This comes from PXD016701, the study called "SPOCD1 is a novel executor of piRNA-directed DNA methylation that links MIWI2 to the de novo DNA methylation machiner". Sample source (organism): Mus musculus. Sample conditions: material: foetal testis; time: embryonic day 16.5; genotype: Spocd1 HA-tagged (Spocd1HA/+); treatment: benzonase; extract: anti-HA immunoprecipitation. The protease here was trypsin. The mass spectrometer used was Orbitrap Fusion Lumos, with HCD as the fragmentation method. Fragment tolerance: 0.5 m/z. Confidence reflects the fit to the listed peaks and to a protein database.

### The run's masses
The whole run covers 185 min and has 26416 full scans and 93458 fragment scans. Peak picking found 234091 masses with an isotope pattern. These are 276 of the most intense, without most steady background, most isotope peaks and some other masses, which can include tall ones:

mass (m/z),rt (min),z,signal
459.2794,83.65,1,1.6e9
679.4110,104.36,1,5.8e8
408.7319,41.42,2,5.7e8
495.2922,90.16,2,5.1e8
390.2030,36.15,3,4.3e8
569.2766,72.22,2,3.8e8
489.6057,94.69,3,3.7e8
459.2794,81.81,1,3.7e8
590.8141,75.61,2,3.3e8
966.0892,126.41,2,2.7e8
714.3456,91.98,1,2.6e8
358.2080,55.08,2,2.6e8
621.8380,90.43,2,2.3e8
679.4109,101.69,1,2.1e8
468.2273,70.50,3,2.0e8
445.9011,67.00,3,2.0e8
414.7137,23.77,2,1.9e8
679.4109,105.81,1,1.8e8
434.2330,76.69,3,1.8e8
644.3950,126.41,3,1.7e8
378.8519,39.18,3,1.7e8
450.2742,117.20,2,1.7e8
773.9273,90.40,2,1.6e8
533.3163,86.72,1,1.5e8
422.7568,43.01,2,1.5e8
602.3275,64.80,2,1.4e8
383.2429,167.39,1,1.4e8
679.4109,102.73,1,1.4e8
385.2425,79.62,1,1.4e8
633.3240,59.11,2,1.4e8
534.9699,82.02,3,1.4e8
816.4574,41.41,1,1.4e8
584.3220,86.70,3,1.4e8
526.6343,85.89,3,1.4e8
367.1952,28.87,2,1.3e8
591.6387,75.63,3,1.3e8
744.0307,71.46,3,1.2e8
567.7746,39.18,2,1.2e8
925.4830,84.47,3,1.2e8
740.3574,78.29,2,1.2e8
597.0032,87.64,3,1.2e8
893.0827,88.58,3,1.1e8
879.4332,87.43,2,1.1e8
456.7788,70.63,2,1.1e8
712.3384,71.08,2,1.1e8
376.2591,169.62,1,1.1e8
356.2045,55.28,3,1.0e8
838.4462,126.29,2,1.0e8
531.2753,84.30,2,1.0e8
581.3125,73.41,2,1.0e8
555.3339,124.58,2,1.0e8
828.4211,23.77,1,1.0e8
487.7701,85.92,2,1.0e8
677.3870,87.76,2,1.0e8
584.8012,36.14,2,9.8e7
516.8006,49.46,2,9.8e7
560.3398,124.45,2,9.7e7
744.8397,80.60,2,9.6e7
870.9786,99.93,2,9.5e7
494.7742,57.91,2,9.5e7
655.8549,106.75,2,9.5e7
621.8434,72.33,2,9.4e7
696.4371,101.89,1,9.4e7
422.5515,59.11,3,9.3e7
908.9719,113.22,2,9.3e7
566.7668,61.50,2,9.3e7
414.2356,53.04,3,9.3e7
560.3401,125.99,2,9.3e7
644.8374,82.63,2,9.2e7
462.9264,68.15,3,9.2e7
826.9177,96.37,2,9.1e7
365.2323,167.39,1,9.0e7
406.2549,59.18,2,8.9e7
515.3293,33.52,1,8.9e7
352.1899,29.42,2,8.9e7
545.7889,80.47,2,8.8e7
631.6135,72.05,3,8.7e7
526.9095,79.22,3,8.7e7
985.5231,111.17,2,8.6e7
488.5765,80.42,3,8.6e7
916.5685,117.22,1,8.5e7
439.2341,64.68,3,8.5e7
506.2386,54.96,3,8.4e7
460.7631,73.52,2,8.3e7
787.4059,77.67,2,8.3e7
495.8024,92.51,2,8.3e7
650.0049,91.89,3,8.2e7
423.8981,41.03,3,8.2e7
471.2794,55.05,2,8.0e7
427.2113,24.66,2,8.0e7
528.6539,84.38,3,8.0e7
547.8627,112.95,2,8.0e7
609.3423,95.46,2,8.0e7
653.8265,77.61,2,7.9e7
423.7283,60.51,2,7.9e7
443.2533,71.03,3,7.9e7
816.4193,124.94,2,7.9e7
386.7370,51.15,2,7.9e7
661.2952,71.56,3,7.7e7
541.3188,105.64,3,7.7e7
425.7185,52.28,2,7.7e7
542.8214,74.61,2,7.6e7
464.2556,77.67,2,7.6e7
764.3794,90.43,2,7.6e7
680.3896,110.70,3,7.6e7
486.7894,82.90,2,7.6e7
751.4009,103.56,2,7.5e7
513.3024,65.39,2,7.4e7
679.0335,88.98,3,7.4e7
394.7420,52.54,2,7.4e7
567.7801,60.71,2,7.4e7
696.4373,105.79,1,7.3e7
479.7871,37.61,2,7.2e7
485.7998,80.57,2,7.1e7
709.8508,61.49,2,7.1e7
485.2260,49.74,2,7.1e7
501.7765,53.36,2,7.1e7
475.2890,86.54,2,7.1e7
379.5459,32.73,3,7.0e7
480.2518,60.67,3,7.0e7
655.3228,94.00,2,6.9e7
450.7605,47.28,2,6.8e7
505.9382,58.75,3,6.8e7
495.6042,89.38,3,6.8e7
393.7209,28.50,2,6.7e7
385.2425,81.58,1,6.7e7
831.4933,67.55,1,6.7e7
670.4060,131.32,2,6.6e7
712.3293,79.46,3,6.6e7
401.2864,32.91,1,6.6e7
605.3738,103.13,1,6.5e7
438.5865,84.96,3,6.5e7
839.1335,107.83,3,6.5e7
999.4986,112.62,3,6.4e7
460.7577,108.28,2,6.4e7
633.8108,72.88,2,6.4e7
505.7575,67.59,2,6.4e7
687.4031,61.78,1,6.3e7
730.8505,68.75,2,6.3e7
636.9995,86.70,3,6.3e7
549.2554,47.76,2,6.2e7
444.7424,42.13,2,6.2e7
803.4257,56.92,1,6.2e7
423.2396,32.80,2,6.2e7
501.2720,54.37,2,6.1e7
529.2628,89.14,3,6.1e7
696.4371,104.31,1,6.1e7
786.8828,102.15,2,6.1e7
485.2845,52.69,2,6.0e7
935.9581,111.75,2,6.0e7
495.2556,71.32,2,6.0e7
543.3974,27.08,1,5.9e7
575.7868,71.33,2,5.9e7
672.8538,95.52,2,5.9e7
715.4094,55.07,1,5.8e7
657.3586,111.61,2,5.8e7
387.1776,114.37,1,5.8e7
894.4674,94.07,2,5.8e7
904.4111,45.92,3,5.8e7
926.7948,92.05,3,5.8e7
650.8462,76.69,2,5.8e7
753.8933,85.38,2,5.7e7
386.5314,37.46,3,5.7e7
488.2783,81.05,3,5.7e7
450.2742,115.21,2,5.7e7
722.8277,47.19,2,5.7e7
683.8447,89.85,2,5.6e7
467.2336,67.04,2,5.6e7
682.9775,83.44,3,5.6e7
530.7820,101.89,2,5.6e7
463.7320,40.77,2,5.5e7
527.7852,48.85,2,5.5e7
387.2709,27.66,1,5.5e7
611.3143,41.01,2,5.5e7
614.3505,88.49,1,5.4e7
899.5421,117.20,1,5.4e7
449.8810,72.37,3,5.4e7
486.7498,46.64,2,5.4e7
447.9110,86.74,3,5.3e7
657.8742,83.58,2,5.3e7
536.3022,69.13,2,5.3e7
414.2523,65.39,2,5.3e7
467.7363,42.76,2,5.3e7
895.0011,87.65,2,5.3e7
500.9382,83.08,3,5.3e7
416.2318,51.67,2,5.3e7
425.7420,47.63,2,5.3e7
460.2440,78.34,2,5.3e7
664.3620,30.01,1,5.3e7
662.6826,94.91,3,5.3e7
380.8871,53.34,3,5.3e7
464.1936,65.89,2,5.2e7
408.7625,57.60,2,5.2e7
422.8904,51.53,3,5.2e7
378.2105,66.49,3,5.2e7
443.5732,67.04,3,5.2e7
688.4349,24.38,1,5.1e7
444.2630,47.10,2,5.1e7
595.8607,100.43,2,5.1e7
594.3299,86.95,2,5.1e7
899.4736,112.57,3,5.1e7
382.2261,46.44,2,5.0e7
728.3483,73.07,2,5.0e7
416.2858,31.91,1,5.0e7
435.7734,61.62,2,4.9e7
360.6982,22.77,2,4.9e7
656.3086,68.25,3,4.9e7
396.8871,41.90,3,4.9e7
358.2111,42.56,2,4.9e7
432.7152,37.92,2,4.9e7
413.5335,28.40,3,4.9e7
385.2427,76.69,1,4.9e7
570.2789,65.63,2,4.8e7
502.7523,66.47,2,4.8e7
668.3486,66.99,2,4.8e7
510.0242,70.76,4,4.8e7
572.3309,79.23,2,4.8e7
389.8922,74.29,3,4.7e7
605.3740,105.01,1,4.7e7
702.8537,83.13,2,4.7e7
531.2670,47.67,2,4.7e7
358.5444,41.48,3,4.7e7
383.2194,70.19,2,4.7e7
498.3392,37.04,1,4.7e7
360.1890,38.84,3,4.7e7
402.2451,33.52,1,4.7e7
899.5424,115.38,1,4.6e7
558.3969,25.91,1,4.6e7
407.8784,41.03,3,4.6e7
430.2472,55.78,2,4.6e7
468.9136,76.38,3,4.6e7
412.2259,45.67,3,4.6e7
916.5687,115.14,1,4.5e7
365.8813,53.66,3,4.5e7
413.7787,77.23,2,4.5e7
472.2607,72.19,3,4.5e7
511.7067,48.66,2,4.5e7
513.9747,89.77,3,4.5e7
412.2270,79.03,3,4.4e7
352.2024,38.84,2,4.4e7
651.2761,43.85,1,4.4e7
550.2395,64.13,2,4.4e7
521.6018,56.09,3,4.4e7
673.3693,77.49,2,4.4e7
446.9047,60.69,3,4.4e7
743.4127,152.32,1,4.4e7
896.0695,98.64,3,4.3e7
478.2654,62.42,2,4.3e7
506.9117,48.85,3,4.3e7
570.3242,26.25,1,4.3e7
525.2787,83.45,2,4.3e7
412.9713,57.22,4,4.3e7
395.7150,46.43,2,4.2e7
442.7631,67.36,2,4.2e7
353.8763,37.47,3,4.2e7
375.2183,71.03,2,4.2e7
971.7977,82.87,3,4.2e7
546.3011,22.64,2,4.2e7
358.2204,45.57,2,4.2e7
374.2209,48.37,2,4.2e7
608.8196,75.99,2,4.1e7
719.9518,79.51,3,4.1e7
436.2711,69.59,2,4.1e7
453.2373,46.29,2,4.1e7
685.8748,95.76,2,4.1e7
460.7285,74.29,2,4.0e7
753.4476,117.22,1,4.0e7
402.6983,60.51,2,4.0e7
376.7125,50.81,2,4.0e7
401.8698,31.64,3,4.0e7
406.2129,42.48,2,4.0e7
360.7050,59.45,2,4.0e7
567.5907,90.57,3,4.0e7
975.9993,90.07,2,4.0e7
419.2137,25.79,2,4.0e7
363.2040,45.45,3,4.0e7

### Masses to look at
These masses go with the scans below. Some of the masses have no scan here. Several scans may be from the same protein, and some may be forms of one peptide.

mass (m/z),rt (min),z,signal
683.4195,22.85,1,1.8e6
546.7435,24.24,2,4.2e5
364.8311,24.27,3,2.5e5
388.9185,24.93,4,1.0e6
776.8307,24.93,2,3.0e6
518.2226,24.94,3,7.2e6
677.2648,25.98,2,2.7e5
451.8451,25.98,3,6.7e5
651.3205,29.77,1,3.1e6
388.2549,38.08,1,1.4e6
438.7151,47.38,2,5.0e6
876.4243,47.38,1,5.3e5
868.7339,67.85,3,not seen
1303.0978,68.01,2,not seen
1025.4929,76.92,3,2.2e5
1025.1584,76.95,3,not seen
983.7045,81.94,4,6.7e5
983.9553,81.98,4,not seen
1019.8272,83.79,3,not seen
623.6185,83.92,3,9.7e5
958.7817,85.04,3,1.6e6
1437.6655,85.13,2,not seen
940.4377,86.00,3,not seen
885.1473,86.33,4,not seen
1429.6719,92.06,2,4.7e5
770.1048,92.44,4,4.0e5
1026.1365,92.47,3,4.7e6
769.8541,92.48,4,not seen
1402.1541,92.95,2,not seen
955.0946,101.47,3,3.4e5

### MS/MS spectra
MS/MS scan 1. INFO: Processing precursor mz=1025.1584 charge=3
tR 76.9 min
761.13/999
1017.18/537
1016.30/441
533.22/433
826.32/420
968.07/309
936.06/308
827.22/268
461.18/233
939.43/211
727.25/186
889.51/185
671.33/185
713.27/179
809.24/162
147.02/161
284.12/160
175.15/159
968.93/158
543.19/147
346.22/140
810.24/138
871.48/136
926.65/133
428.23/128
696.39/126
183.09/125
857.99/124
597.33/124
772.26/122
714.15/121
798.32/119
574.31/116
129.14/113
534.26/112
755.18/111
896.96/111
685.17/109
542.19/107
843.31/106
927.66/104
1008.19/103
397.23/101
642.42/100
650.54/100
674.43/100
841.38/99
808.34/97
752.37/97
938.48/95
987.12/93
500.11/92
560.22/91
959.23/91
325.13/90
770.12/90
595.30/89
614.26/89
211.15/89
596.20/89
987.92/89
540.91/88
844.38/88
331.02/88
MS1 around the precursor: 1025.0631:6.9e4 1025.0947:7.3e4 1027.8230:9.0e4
Proposed peptide: LPADSENVLVTPSQDDQVEM(+15.99)SQNVDKAK [0.90]
Source protein: TP53-binding protein 1 (Tp53bp1, P70399)
Interpreted peaks: b8 at 826.32, y17++ at 968.07, b8 iso1 at 827.22, y4 at 461.18, b9 at 939.43, b7 at 727.25, y8 at 889.51, y1 at 147.02, y3 at 346.22, a2 at 183.09, a8 at 798.32, b4 at 397.23, y6 at 674.43, b16++ at 841.38, b8-H2O at 808.34, y5 at 560.22, b2 at 211.15

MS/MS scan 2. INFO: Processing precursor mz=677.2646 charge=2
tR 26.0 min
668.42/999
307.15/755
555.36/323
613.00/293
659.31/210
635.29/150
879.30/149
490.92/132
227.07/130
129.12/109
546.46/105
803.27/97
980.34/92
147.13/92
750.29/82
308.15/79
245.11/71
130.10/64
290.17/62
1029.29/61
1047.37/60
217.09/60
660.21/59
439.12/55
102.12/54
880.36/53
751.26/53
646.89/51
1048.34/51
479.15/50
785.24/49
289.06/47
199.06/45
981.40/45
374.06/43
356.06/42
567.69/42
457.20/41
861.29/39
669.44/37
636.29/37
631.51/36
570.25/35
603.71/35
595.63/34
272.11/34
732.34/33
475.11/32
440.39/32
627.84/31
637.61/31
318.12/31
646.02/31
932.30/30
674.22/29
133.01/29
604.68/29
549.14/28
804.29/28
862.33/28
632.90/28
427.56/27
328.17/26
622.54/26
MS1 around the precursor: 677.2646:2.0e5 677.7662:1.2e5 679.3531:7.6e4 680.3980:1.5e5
Proposed peptide: EDETEDRGDC(+57.02)K [0.99]
Source protein: TP53-binding protein 1 (Tp53bp1, P70399)
Interpreted peaks: precursor-H2O++ at 668.42, y2 at 307.15, y9++ at 555.36, y10++ at 613.00, y5 at 635.29, y7 at 879.30, y8++ at 490.92, b2-H2O at 227.07, y1-H2O at 129.12, y9-H2O++ at 546.46, y8 at 980.34, y1 at 147.13, y6 at 750.29, b2 at 245.11, y2-NH3 at 290.17, b9-H2O at 1029.29, b9 at 1047.37, a2 at 217.09, a1 at 102.12, y7 iso1 at 880.36, b9 iso1 at 1048.34, y4 at 479.15, y2-H2O at 289.06, y8 iso1 at 981.40, b3 at 374.06, b3-H2O at 356.06, b4-H2O at 457.20, y7-H2O at 861.29, y5 iso1 at 636.29, y6-H2O at 732.34, b4 at 475.11, y5++ at 318.12, b8 at 932.30

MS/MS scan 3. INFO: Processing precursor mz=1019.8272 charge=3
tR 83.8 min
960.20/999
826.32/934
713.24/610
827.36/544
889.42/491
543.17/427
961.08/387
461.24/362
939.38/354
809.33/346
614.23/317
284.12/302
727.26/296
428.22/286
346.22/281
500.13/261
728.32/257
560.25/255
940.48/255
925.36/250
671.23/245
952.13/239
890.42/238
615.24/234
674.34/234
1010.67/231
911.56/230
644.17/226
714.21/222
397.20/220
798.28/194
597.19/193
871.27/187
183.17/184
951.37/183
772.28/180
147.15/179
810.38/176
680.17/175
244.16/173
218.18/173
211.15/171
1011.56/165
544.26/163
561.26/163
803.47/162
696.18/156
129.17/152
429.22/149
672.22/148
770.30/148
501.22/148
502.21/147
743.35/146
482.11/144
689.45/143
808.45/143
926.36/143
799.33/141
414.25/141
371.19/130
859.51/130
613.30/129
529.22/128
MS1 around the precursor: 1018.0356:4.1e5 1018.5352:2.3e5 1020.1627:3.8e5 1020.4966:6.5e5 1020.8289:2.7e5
Against scan 1, this peptide measures about 15.99 Da lighter. Recurring here: that scan's b8, b9, y1, y3, y4, y5, y6 and y8. Moved by the same mass, divided by the ion's charge: that scan's y17++ to 960.20.
Proposed peptide: LPADSENVLVTPSQDDQVEMSQNVDKAK [0.99]
Source protein: TP53-binding protein 1 (Tp53bp1, P70399)
Interpreted peaks: y17++ at 960.20, b8 at 826.32, b8 iso1 at 827.36, y8 at 889.42, y4 at 461.24, b9 at 939.38, b8-NH3 at 809.33, b7 at 727.26, y3 at 346.22, y5 at 560.25, b9 iso1 at 940.48, y8 iso1 at 890.42, y6 at 674.34, y18++ or b19-H2O++ at 1010.67, y16++ at 911.56, b4 at 397.20, a2 at 183.17, y1 at 147.15, b8-NH3 iso1 at 810.38, y2 at 218.18, b2 at 211.15, b6 at 613.30

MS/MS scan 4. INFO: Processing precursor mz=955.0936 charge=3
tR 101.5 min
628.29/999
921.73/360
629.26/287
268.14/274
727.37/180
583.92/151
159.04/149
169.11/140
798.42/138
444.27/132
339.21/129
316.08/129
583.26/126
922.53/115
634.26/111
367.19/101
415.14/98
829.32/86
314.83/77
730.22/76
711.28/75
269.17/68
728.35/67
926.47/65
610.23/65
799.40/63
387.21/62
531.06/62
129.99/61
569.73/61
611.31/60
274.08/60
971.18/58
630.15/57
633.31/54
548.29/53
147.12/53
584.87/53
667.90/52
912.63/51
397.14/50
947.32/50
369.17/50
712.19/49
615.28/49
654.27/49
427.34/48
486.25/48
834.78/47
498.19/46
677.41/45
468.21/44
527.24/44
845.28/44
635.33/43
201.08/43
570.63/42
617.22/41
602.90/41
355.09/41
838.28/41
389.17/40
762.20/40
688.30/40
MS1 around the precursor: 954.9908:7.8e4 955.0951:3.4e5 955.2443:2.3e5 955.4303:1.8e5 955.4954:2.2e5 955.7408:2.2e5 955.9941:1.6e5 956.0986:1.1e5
Proposed peptide: EDAVAEDVC(+57.02)IDLTC(+57.02)DSGSQAVPSPATR [0.90]
Source protein: TP53-binding protein 1 (Tp53bp1, P70399)
Interpreted peaks: y6 at 628.29, y6 iso1 at 629.26, y7 at 727.37, y8 at 798.42, y4 at 444.27, b3 at 316.08, b4 at 415.14, b8 at 829.32, b7 at 730.22, y7 iso1 at 728.35, y9 at 926.47, y8 iso1 at 799.40, b4-H2O at 397.14, b6 at 615.28, b5 at 486.25, b5-H2O at 468.21

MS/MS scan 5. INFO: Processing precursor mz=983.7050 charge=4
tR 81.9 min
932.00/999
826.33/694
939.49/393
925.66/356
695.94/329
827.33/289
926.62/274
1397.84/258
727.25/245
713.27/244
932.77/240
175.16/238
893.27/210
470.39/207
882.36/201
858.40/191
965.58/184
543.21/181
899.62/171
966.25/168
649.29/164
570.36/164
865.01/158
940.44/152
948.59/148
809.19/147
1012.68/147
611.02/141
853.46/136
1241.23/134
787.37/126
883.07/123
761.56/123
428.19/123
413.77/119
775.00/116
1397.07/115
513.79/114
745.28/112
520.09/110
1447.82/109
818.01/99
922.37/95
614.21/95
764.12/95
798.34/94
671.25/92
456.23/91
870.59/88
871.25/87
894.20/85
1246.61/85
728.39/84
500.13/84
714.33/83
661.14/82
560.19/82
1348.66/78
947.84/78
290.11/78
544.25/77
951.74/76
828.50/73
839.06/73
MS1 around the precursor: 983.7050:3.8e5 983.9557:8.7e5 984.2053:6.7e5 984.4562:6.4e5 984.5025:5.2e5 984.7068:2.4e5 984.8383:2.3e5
Compared with scan 3, this peptide measures about 874.33 Da heavier. Shared peaks include that scan's b7, b8 and b9. Moved by the same mass, divided by the ion's charge: that scan's y16++ to 1348.66 (y23++ here), y17++ to 1397.07 (y24++ here).
Proposed peptide: LPADSENVLVTPSQDDQVEMSQNVDKAKEDETEDR [0.99]
Source protein: TP53-binding protein 1 (Tp53bp1, P70399)
Interpreted peaks: y24+++ at 932.00, b8 at 826.33, b9 at 939.49, b8 iso1 at 827.33, b7 at 727.25, y1 at 175.16, y7 at 893.27, b9++ at 470.39, y15++ at 882.36, y25+++ at 965.58, y23+++ at 899.62, y5 at 649.29, b9 iso1 at 940.44, y17++ at 1012.68, y10++ at 611.02, y21++ or y33+++ at 1241.23, y13++ at 775.00, y24++ at 1397.07, y25++ or b27-NH3++ at 1447.82, b9-NH3 at 922.37, a8 at 798.34, a5 at 456.23, y22+++ at 870.59, y7 iso1 at 894.20, b7 iso1 at 728.39, y23++ at 1348.66, y16++ at 947.84, y2 at 290.11, y14++ at 839.06

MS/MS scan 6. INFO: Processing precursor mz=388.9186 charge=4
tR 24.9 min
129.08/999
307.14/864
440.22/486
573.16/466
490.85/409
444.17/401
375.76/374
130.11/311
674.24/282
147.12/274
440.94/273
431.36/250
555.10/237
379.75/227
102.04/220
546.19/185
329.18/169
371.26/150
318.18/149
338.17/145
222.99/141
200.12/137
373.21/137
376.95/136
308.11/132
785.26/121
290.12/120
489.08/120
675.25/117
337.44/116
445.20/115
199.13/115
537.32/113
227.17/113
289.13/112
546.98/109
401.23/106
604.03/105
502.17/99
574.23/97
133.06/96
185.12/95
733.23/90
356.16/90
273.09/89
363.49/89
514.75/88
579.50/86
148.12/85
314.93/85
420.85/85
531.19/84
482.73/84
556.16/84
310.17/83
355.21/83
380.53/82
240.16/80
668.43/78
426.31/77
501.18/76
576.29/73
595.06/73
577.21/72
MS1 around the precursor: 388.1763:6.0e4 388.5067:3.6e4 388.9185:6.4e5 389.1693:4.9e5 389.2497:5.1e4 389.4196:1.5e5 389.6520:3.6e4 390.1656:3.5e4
Compared with scan 2, this peptide measures about 199.13 Da heavier. Recurring here: that scan's y1, y2 and y8++. Shifted by that mass: that scan's b2 to 444.17 (b4 here), b3 to 573.16 (b5 here), b4 to 674.24 (b6 here).
Proposed peptide: AKEDETEDRGDC(+57.02)K [0.99]
Source protein: TP53-binding protein 1 (Tp53bp1, P70399)
Interpreted peaks: y1-H2O at 129.08, y2 at 307.14, y7++ at 440.22, b5 at 573.16, y8++ at 490.85, b4 at 444.17, y6++ at 375.76, b6 at 674.24, y1 at 147.12, b3 at 329.18, b2 at 200.12, b7-H2O at 785.26, y2-NH3 at 290.12, b6 iso1 at 675.25, b4 iso1 at 445.20, y2-H2O at 289.13, b5 iso1 at 574.23, y11-H2O++ at 668.43, b4-H2O at 426.31

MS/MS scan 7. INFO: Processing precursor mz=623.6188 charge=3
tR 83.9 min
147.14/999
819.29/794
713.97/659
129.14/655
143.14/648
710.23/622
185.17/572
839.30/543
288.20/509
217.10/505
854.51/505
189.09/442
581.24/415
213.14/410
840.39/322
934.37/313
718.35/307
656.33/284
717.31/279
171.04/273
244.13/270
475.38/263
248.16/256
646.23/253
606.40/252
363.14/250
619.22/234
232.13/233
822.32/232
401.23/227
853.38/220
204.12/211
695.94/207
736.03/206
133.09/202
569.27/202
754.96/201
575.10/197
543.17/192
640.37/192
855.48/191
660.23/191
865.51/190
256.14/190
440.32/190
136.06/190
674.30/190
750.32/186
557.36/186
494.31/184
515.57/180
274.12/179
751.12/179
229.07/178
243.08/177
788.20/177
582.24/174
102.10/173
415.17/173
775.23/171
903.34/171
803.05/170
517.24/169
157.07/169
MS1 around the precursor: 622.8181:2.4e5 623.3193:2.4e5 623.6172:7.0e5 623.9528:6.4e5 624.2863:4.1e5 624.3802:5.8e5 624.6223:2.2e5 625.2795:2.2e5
Proposed peptide: SEALSSVLDQEEAM(+15.99)DTK [0.99]
Source protein: TP53-binding protein 1 (Tp53bp1, P70399)
Interpreted peaks: y1 at 147.14, y1-H2O at 129.14, y6 at 710.23, y7 at 839.30, b3 at 288.20, b2 at 217.10, a2 at 189.09, y5 at 581.24, y7 iso1 at 840.39, b7-H2O at 656.33, y2 at 248.16, y3 at 363.14, y7-NH3 at 822.32, b4 at 401.23, b7 at 674.30, y5 iso1 at 582.24

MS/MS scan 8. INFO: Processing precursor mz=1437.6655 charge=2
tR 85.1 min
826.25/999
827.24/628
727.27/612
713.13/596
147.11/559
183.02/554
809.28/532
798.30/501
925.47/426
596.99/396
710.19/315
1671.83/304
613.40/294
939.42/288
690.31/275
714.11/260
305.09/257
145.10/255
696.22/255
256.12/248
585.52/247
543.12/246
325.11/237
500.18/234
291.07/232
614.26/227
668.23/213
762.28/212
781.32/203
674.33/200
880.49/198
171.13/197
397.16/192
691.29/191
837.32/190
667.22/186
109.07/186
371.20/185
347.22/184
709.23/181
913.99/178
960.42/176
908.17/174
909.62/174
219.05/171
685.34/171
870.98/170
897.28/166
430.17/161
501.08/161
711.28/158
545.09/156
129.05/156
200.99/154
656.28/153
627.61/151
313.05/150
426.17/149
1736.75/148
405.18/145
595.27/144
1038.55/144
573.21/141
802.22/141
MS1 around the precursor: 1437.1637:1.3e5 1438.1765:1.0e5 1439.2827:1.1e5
Compared with scan 1, this peptide measures about 199.14 Da lighter. The peaks in common include that scan's b4, b7, b8, b9 and y1. Shifted by that mass: that scan's y8 to 690.31 (y6 here).
Proposed peptide: LPADSENVLVTPSQDDQVEM(+15.99)SQNVDK [0.90]
Source protein: TP53-binding protein 1 (Tp53bp1, P70399)
Interpreted peaks: b8 at 826.25, b8 iso1 at 827.24, b7 at 727.27, y1 at 147.11, a2 at 183.02, b8-NH3 at 809.28, a8 at 798.30, b7-NH3 at 710.19, b9 at 939.42, y6 at 690.31, b4 at 397.16, y7 at 837.32, b7-H2O at 709.23, b7-NH3 iso1 at 711.28, y1-H2O at 129.05, b6-H2O at 595.27, b10 at 1038.55

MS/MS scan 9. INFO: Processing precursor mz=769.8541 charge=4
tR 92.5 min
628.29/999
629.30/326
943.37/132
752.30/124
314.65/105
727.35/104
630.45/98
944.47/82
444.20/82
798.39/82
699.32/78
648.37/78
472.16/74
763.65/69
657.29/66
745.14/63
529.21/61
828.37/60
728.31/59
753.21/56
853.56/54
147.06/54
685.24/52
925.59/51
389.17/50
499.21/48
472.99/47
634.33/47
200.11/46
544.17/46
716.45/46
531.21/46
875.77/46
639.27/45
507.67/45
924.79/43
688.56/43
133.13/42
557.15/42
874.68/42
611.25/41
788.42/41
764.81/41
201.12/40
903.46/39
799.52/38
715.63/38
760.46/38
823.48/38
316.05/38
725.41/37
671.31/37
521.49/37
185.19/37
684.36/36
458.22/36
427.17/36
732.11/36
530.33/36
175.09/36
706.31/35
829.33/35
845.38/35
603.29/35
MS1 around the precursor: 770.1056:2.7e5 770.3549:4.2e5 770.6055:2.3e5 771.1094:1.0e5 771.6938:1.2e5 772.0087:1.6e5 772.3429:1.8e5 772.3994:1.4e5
Compared with scan 4, the neutral mass is about 213.13 Da heavier. Recurring here: that scan's y4, y7 and y8. Shifted by that mass: scan 4's b3 to 529.21 (b5 here), b5 to 699.32 (b7 here), b6 to 828.37 (b8 here), b7 to 943.37 (b9 here).
Proposed peptide: GREDAVAEDVC(+57.02)IDLTC(+57.02)DSGSQAVPSPATR [0.99]
Source protein: TP53-binding protein 1 (Tp53bp1, P70399)
Interpreted peaks: y6 or b6 at 628.29, b9 at 943.37, b6++ or y6++ at 314.65, y7 at 727.35, b9 iso1 at 944.47, y4 at 444.20, y8 at 798.39, b7 at 699.32, b5 at 529.21, b8 at 828.37, y7 iso1 at 728.31, y5 at 531.21, y8 iso1 at 799.52, b4 at 458.22, y4-NH3 at 427.17, y1 at 175.09, b8 iso1 at 829.33

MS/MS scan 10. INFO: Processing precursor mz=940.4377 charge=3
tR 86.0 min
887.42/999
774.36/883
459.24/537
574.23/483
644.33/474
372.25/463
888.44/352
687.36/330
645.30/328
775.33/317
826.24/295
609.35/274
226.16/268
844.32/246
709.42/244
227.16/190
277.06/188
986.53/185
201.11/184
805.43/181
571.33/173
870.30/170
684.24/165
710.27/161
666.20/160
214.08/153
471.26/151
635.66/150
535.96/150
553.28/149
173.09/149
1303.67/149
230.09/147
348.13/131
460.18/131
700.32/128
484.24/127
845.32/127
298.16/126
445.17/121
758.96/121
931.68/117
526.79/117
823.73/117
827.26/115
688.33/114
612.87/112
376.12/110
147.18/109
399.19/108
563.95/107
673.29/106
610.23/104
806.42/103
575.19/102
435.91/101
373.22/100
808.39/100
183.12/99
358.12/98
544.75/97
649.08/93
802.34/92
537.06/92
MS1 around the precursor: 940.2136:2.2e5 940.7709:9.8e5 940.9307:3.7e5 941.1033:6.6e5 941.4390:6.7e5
Proposed peptide: EAPKEEC(+57.02)PEAM(+15.99)EVETSVISIDSPQK [0.99]
Source protein: TP53-binding protein 1 (Tp53bp1, P70399)
Interpreted peaks: y8 at 887.42, y7 at 774.36, y4 at 459.24, y5 at 574.23, y3 at 372.25, y8 iso1 at 888.44, y6 at 687.36, y7 iso1 at 775.33, b7-H2O at 826.24, b7 at 844.32, b12++ at 709.42, y9 at 986.53, b2 at 201.11, b10++ at 571.33, b6 at 684.24, b6-H2O at 666.20, b8++ at 471.26, b9++ at 535.96, a2 at 173.09, y12 at 1303.67, y4++ at 230.09, y4 iso1 at 460.18, b12-H2O++ at 700.32, b7 iso1 at 845.32, b3 at 298.16, b13++ at 758.96, y6 iso1 at 688.33, y1 at 147.18, y5 iso1 at 575.19, y3 iso1 at 373.22, b2-H2O at 183.12

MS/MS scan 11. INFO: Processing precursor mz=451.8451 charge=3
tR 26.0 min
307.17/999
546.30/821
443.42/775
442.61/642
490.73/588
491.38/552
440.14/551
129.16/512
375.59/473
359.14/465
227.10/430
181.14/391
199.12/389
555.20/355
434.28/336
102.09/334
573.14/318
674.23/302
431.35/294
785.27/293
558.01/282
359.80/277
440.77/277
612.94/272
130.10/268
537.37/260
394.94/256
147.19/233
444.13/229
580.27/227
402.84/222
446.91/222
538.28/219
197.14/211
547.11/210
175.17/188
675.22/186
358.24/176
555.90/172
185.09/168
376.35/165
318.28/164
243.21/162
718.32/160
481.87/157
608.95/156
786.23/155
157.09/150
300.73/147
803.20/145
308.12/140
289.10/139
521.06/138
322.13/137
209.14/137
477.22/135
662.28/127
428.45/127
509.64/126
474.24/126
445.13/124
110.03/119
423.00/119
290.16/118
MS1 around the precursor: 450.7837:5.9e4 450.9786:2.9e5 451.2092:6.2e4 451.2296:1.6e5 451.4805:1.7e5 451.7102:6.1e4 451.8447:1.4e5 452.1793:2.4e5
The same neutral mass as scan 2, in a different charge state and at about the same time. Recurring here: scan 2's y1, y2, y5++, y8++, y9++ and y10++.
Proposed peptide: EDETEDRGDC(+57.02)K [0.99]
Source protein: TP53-binding protein 1 (Tp53bp1, P70399)
Interpreted peaks: y2 at 307.17, y8++ at 490.73, y7++ at 440.14, y1-H2O at 129.16, y6++ at 375.59, b2-H2O at 227.10, y9++ at 555.20, a1 at 102.09, y10++ at 612.94, y1 at 147.19, y5++ at 318.28, y2-H2O at 289.10

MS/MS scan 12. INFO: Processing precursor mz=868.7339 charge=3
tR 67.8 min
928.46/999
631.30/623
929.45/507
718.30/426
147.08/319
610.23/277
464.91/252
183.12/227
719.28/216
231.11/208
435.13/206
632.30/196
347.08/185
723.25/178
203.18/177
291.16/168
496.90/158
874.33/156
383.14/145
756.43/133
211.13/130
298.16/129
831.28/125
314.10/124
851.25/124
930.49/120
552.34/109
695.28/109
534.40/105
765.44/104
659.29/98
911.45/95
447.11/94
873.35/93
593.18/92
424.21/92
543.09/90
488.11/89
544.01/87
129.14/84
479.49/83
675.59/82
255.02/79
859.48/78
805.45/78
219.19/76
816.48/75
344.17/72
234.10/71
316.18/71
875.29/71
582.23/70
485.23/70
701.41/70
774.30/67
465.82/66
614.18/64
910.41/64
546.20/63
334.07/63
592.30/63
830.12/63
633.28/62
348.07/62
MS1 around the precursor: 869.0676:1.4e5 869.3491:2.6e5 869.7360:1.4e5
Proposed peptide: TEEDRENTQIDDTEPLSPVSNSK [0.99]
Source protein: TP53-binding protein 1 (Tp53bp1, P70399)
Interpreted peaks: y9 at 928.46, y6 at 631.30, y9 iso1 at 929.45, y7 at 718.30, y1 at 147.08, y9++ at 464.91, y7 iso1 at 719.28, b2 at 231.11, y4 at 435.13, y6 iso1 at 632.30, b7 at 874.33, y8 at 831.28, b9++ at 552.34, y13++ at 695.28, y5 at 534.40, b13-H2O++ at 765.44, y9-NH3 at 911.45, a4 at 447.11, b8++ at 488.11, y2 at 234.10, b7 iso1 at 875.29, y7-NH3 at 701.41, b13++ at 774.30, b5-NH3 at 614.18, y9-H2O at 910.41

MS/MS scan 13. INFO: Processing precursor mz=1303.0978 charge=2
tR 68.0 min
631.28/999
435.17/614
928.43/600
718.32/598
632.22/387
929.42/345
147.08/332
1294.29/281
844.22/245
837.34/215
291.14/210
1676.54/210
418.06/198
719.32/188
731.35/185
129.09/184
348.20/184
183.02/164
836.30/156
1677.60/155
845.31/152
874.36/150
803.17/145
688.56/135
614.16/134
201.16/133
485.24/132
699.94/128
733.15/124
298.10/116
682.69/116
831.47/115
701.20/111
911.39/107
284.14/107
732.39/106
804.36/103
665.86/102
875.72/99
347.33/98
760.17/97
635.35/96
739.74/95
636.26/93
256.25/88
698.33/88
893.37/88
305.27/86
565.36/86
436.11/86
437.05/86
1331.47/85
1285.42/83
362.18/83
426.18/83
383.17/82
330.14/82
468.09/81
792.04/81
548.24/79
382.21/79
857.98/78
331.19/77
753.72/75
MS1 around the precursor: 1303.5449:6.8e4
Proposed peptide: TEEDRENTQIDDTEPLSPVSNSK selected as M+1 [0.90]
Source protein: TP53-binding protein 1 (Tp53bp1, P70399)
Interpreted peaks: y6 at 631.28, y4 at 435.17, y9 at 928.43, y7 at 718.32, y6 iso1 at 632.22, y9 iso1 at 929.42, y1 at 147.08, b14 at 1676.54, y4-NH3 at 418.06, y7 iso1 at 719.32, y1-H2O at 129.09, y3 at 348.20, b14 iso1 at 1677.60, b7 at 874.36, b5-NH3 at 614.16, y8 at 831.47, y7-NH3 at 701.20, y9-NH3 at 911.39, b6 at 760.17, y4 iso1 at 436.11, b11 at 1331.47, y3-H2O at 330.14

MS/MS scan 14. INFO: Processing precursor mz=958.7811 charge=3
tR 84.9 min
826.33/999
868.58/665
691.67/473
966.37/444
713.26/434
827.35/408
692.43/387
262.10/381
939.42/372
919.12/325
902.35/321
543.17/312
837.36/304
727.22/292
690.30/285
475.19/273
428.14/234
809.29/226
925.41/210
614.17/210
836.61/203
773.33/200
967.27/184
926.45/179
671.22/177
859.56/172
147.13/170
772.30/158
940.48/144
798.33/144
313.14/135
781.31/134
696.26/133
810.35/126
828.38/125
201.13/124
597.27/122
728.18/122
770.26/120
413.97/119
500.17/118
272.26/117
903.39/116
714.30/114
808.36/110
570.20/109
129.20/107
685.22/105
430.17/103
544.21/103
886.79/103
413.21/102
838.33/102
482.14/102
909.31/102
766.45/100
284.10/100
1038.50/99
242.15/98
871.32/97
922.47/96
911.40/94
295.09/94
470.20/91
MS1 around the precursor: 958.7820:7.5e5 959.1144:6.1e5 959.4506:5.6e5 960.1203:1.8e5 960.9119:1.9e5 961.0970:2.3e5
The same neutral mass as scan 8, at another charge and at about the same time. Recurring here: scan 8's b7, b8, b9, b10, y1, y6 and y7.
Proposed peptide: LPADSENVLVTPSQDDQVEM(+15.99)SQNVDK [0.90]
Source protein: TP53-binding protein 1 (Tp53bp1, P70399)
Interpreted peaks: b8 at 826.33, y15++ at 868.58, y8 at 966.37, b8 iso1 at 827.35, y2 at 262.10, b9 at 939.42, y16++ at 919.12, y7 at 837.36, b7 at 727.22, y6 at 690.30, y4 at 475.19, b8-NH3 at 809.29, y8 iso1 at 967.27, y1 at 147.13, b9 iso1 at 940.48, a8 at 798.33, b8-NH3 iso1 at 810.35, y10++ at 597.27, b7 iso1 at 728.18, b8-H2O at 808.36, y7 iso1 at 838.33, b10 at 1038.50, a9 at 911.40

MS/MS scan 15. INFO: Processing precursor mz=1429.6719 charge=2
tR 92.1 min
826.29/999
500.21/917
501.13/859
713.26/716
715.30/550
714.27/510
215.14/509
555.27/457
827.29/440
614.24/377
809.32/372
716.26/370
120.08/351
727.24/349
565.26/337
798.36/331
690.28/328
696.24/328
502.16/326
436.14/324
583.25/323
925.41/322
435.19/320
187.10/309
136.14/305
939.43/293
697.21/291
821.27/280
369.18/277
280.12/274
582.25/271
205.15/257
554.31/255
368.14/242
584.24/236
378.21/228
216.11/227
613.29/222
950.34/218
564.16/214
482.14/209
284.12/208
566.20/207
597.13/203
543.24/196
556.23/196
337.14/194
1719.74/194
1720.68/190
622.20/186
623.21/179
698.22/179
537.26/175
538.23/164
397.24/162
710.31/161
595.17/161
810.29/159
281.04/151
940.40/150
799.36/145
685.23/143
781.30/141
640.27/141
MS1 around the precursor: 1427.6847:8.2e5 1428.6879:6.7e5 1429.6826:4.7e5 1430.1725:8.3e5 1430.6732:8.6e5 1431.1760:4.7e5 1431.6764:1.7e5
Relative to scan 8, the neutral mass is about 15.99 Da lighter. Shared peaks include scan 8's b4, b7, b8, b9 and y6. Moved by the same mass: that scan's y7 to 821.27.
Proposed peptide: LPADSENVLVTPSQDDQVEMSQNVDK [0.90]
Source protein: TP53-binding protein 1 (Tp53bp1, P70399)
Interpreted peaks: b8 at 826.29, b8 iso1 at 827.29, b8-NH3 at 809.32, b7 at 727.24, a8 at 798.36, y6 at 690.28, b9 at 939.43, y7 at 821.27, a4 at 369.18, b6 at 613.29, y8 at 950.34, y15 at 1719.74, y15 iso1 at 1720.68, b4 at 397.24, b7-NH3 at 710.31, b6-H2O at 595.17, b8-NH3 iso1 at 810.29, b9 iso1 at 940.40

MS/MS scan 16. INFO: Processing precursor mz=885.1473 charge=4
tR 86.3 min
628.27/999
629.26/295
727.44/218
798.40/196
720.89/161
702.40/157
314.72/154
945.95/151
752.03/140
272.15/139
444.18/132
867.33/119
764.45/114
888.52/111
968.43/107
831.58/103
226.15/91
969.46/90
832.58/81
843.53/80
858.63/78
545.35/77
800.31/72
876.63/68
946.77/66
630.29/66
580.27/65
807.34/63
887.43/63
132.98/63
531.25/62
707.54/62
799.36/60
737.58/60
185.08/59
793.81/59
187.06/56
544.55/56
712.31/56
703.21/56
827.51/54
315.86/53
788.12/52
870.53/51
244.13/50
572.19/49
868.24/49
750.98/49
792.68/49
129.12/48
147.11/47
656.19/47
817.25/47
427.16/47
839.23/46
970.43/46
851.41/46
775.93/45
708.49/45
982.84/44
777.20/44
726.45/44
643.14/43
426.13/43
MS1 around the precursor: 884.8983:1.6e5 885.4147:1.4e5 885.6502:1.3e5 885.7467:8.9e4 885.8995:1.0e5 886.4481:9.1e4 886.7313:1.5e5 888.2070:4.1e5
Proposed peptide: GDC(+57.02)KGREDAVAEDVC(+57.02)IDLTC(+57.02)DSGSQAVPSPATR selected as M+1 [0.90]
Source protein: TP53-binding protein 1 (Tp53bp1, P70399)
Interpreted peaks: y6 at 628.27, y6 iso1 at 629.26, y7 at 727.44, y8 at 798.40, b13++ or b19+++ at 702.40, y6++ at 314.72, b17++ at 945.95, b14++ at 752.03, y4 at 444.18, b16++ at 888.52, y5 at 531.25, y8 iso1 at 799.36, y4-NH3 at 427.16

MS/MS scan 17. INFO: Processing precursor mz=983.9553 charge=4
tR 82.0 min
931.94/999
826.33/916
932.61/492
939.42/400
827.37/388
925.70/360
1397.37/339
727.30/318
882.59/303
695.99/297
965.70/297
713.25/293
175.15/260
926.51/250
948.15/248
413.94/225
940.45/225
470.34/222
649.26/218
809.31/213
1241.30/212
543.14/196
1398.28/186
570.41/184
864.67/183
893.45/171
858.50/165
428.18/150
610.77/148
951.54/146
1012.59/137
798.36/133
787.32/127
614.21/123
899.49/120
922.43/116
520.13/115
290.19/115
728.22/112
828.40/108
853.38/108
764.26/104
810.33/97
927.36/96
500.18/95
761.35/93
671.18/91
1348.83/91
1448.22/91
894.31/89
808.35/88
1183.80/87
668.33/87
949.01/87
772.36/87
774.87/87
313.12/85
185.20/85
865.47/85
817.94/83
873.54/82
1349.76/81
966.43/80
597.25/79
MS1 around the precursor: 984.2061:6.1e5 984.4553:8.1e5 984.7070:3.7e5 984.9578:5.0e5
Proposed peptide: LPADSENVLVTPSQDDQVEMSQNVDKAKEDETEDR selected as M+1 [0.98]
Source protein: TP53-binding protein 1 (Tp53bp1, P70399)
Interpreted peaks: y24+++ at 931.94, b8 at 826.33, b9 at 939.42, b8 iso1 at 827.37, y24++ at 1397.37, b7 at 727.30, y15++ at 882.59, y25+++ at 965.70, y1 at 175.15, y16++ at 948.15, b9 iso1 at 940.45, y5 at 649.26, b8-NH3 at 809.31, y21++ or y33+++ at 1241.30, y10++ at 610.77, y17++ at 1012.59, a8 at 798.36, y23+++ at 899.49, b9-NH3 at 922.43, y4 at 520.13, y2 at 290.19, b7 iso1 at 728.22, y6 at 764.26, b8-NH3 iso1 at 810.33, y23++ at 1348.83, b8-H2O at 808.35, y20++ or b22-H2O++ at 1183.80, y11++ at 668.33

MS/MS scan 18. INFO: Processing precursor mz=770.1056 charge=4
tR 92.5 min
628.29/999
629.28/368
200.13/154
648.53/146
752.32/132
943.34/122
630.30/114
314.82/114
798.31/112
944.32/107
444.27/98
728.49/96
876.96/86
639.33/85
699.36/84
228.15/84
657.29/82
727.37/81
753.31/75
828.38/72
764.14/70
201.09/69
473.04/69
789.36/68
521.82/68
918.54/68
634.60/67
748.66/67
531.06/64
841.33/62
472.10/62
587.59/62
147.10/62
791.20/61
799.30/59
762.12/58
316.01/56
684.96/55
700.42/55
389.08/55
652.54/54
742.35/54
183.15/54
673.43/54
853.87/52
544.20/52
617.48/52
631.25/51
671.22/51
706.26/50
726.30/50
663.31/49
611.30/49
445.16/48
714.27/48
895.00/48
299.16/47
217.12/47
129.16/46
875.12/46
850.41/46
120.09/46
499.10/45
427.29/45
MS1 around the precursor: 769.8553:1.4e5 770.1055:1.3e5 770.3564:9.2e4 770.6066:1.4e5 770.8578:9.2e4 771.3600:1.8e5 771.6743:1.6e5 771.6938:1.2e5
Proposed peptide: GREDAVAEDVC(+57.02)IDLTC(+57.02)DSGSQAVPSPATR selected as M+1 [0.90]
Source protein: TP53-binding protein 1 (Tp53bp1, P70399)
Interpreted peaks: y6 or b6 at 628.29, b9 at 943.34, b6++ or y6++ at 314.82, y8 at 798.31, y4 at 444.27, b7 at 699.36, y7 at 727.37, b8 at 828.38, y8 iso1 at 799.30

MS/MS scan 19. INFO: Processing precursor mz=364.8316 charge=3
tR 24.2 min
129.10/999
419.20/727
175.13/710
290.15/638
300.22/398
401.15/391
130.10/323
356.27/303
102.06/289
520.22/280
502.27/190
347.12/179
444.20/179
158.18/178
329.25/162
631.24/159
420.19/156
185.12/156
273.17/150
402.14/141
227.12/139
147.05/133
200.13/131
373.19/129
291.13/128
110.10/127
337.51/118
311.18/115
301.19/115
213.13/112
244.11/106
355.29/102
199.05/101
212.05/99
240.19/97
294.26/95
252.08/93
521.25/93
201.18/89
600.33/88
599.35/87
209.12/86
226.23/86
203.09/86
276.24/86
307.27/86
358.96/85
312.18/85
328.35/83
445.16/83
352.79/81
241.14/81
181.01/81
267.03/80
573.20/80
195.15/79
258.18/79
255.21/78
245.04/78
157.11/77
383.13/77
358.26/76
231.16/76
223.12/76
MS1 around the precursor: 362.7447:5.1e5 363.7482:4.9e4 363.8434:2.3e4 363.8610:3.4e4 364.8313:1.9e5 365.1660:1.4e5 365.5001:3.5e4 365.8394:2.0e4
Relative to scan 6, this peptide measures about 460.17 Da lighter. Shared peaks include that scan's b2, b4 and b5.
Proposed peptide: AKEDETEDR [0.99]
Source protein: TP53-binding protein 1 (Tp53bp1, P70399)
Interpreted peaks: y3 at 419.20, y1 at 175.13, y2 at 290.15, y3-H2O at 401.15, y4 at 520.22, b4 at 444.20, y3 iso1 at 420.19, y2-NH3 at 273.17, b2 at 200.13, b3-H2O at 311.18, y4 iso1 at 521.25, b5 at 573.20, y1-H2O at 157.11, y6++ at 383.13

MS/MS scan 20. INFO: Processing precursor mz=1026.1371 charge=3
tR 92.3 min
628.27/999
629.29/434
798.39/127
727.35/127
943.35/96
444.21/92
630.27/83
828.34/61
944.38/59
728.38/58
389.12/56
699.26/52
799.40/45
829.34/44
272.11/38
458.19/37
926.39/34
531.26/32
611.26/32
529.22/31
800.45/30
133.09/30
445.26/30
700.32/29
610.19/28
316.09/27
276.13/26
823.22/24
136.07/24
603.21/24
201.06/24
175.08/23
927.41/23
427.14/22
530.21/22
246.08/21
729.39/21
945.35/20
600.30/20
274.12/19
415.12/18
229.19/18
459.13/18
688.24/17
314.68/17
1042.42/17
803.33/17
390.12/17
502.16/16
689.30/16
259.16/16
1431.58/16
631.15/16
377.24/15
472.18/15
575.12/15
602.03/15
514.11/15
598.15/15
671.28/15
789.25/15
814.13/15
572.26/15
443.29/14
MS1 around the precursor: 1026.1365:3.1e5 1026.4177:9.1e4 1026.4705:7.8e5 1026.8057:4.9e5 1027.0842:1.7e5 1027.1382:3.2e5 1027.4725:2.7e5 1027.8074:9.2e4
The same neutral mass as scan 9, in a different charge state and at about the same time. Recurring here: scan 9's b7, b8, b9, y1, y4, y5, y7 and y8.
Proposed peptide: GREDAVAEDVC(+57.02)IDLTC(+57.02)DSGSQAVPSPATR [0.99]
Source protein: TP53-binding protein 1 (Tp53bp1, P70399)
Interpreted peaks: y6 or b6 at 628.27, y8 at 798.39, y7 at 727.35, b9 at 943.35, y4 at 444.21, b8 at 828.34, b9 iso1 at 944.38, y7 iso1 at 728.38, b7 at 699.26, y8 iso1 at 799.40, b4 at 458.19, y5 at 531.26, b5 at 529.22, y4 iso1 at 445.26, b7 iso1 at 700.32, y2 at 276.13, y1 at 175.08, y4-NH3 at 427.14, a6 at 600.30, b10 at 1042.42

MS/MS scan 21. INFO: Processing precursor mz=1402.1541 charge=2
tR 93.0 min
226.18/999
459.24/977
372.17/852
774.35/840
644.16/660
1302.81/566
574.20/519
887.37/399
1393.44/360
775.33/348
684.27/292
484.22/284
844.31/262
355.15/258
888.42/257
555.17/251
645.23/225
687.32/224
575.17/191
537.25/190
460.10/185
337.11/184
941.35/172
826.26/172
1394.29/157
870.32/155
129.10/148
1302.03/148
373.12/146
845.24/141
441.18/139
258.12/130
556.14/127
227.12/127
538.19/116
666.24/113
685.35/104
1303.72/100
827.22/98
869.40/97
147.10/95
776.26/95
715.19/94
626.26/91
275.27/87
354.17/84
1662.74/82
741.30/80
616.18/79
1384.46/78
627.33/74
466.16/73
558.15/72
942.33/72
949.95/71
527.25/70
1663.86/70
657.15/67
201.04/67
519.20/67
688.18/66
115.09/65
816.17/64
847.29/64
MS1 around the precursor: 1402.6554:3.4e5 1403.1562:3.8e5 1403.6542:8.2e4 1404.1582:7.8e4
Relative to scan 10, the neutral mass is about 16.00 Da lighter. The peaks in common include scan 10's b7, y1, y3, y4, y5, y6, y7 and y8.
Proposed peptide: EAPKEEC(+57.02)PEAMEVETSVISIDSPQK [0.99]
Source protein: TP53-binding protein 1 (Tp53bp1, P70399)
Interpreted peaks: y4 at 459.24, y3 at 372.17, y7 at 774.35, y5 at 574.20, y8 at 887.37, precursor-H2O++ at 1393.44, y7 iso1 at 775.33, b6 at 684.27, b7 at 844.31, y3-NH3 at 355.15, y8 iso1 at 888.42, b5 at 555.17, y6 at 687.32, y5 iso1 at 575.17, b5-H2O at 537.25, y4 iso1 at 460.10, b8 at 941.35, b7-H2O at 826.26, y8-NH3 at 870.32, y1-H2O at 129.10, y23++ at 1302.03, y3 iso1 at 373.12, b7 iso1 at 845.24, y4-H2O at 441.18, y2-NH3 at 258.12, b6-H2O at 666.24, b6 iso1 at 685.35, y8-H2O at 869.40, y1 at 147.10, y2 at 275.27, y3-H2O at 354.17, y15 at 1662.74, b12-NH3 at 1384.46, b8 iso1 at 942.33, b17-H2O++ at 949.95, a5 at 527.25, y15 iso1 at 1663.86, b2 at 201.04, y6 iso1 at 688.18, a7 at 816.17

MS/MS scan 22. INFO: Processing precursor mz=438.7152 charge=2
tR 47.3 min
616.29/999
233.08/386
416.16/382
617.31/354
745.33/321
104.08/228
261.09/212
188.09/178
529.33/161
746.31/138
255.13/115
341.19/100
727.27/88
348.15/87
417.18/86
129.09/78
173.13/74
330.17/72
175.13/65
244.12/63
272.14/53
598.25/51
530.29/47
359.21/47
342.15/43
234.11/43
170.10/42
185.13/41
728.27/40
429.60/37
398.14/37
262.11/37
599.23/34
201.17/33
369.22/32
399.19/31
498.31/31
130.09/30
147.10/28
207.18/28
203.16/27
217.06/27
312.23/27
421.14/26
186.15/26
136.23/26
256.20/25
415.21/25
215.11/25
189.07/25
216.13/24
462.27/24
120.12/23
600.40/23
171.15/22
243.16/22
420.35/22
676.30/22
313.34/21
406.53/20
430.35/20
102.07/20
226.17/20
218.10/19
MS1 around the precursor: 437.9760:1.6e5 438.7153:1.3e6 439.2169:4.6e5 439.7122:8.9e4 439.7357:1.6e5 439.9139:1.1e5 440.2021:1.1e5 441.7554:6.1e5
Proposed peptide: MESLGSPR [0.99]
Source protein: TP53-binding protein 1 (Tp53bp1, P70399)
Interpreted peaks: y6 at 616.29, a2 at 233.08, y4 at 416.16, y6 iso1 at 617.31, y7 at 745.33, b2 at 261.09, y5 at 529.33, y7 iso1 at 746.31, y2-NH3 at 255.13, y3-H2O at 341.19, y7-H2O at 727.27, b3 at 348.15, y4 iso1 at 417.18, b3-H2O at 330.17, y1 at 175.13, y2 at 272.14, y6-H2O at 598.25, y5 iso1 at 530.29, y3 at 359.21, y4-H2O at 398.14, b2-H2O at 243.16

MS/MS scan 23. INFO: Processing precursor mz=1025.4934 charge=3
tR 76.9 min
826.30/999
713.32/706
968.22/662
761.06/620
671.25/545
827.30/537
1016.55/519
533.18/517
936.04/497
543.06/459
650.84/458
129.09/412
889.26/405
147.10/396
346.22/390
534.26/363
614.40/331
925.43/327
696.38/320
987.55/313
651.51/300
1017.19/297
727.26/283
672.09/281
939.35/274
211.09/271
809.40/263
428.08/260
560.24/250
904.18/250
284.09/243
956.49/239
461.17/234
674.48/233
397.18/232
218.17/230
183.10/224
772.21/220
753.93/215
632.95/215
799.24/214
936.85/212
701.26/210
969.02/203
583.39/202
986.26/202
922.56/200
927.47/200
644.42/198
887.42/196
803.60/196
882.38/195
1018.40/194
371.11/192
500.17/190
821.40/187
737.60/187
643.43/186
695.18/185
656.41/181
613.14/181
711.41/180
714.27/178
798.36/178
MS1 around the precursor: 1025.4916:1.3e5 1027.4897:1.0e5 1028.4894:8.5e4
Proposed peptide: LPADSENVLVTPSQDDQVEM(+15.99)SQNVDKAK selected as M+1 [0.98]
Source protein: TP53-binding protein 1 (Tp53bp1, P70399)
Interpreted peaks: b8 at 826.30, y17++ at 968.22, b8 iso1 at 827.30, y1-H2O at 129.09, y8 at 889.26, y1 at 147.10, y3 at 346.22, y27+++ at 987.55, b7 at 727.26, b9 at 939.35, b2 at 211.09, y5 at 560.24, y4 at 461.17, b4 at 397.18, y2 at 218.17, a2 at 183.10, y11++ at 632.95, y10++ at 583.39, b6 at 613.14, a8 at 798.36

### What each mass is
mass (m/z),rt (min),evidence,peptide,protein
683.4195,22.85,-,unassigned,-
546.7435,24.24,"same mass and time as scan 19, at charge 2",AKEDETEDR,Tp53bp1
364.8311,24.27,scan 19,AKEDETEDR,Tp53bp1
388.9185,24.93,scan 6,AKEDETEDRGDC(+57.02)K,Tp53bp1
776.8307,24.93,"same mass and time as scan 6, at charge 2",AKEDETEDRGDC(+57.02)K,Tp53bp1
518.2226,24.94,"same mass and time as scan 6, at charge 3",AKEDETEDRGDC(+57.02)K,Tp53bp1
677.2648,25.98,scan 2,EDETEDRGDC(+57.02)K,Tp53bp1
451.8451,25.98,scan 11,EDETEDRGDC(+57.02)K,Tp53bp1
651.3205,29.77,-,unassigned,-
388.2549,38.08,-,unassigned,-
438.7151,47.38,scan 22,MESLGSPR,Tp53bp1
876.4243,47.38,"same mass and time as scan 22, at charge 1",MESLGSPR,Tp53bp1
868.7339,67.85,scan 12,TEEDRENTQIDDTEPLSPVSNSK,Tp53bp1
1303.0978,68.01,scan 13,TEEDRENTQIDDTEPLSPVSNSK selected as M+1,Tp53bp1
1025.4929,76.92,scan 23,LPADSENVLVTPSQDDQVEM(+15.99)SQNVDKAK selected as M+1,Tp53bp1
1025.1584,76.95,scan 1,LPADSENVLVTPSQDDQVEM(+15.99)SQNVDKAK,Tp53bp1
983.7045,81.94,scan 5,LPADSENVLVTPSQDDQVEMSQNVDKAKEDETEDR,Tp53bp1
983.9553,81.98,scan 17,LPADSENVLVTPSQDDQVEMSQNVDKAKEDETEDR selected as M+1,Tp53bp1
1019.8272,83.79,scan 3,LPADSENVLVTPSQDDQVEMSQNVDKAK,Tp53bp1
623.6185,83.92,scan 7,SEALSSVLDQEEAM(+15.99)DTK,Tp53bp1
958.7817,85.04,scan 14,LPADSENVLVTPSQDDQVEM(+15.99)SQNVDK,Tp53bp1
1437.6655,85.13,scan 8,LPADSENVLVTPSQDDQVEM(+15.99)SQNVDK,Tp53bp1
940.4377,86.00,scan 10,EAPKEEC(+57.02)PEAM(+15.99)EVETSVISIDSPQK,Tp53bp1
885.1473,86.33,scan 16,GDC(+57.02)KGREDAVAEDVC(+57.02)IDLTC(+57.02)DSGSQAVPSPATR selected as M+1,Tp53bp1
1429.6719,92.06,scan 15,LPADSENVLVTPSQDDQVEMSQNVDK,Tp53bp1
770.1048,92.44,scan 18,GREDAVAEDVC(+57.02)IDLTC(+57.02)DSGSQAVPSPATR selected as M+1,Tp53bp1
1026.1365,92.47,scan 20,GREDAVAEDVC(+57.02)IDLTC(+57.02)DSGSQAVPSPATR,Tp53bp1
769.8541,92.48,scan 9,GREDAVAEDVC(+57.02)IDLTC(+57.02)DSGSQAVPSPATR,Tp53bp1
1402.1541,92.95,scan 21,EAPKEEC(+57.02)PEAMEVETSVISIDSPQK,Tp53bp1
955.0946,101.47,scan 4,EDAVAEDVC(+57.02)IDLTC(+57.02)DSGSQAVPSPATR,Tp53bp1

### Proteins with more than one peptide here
- Scans 1, 2, 3, 4, 5, 6, 7, 8, 9, 10, 11, 12, 13, 14, 15, 16, 17, 18, 19, 20, 21, 22 and 23: 13 peptides of TP53-binding protein 1 (Tp53bp1, P70399). These scans cover residues 528-643 and 698-722 of its 1969 residues.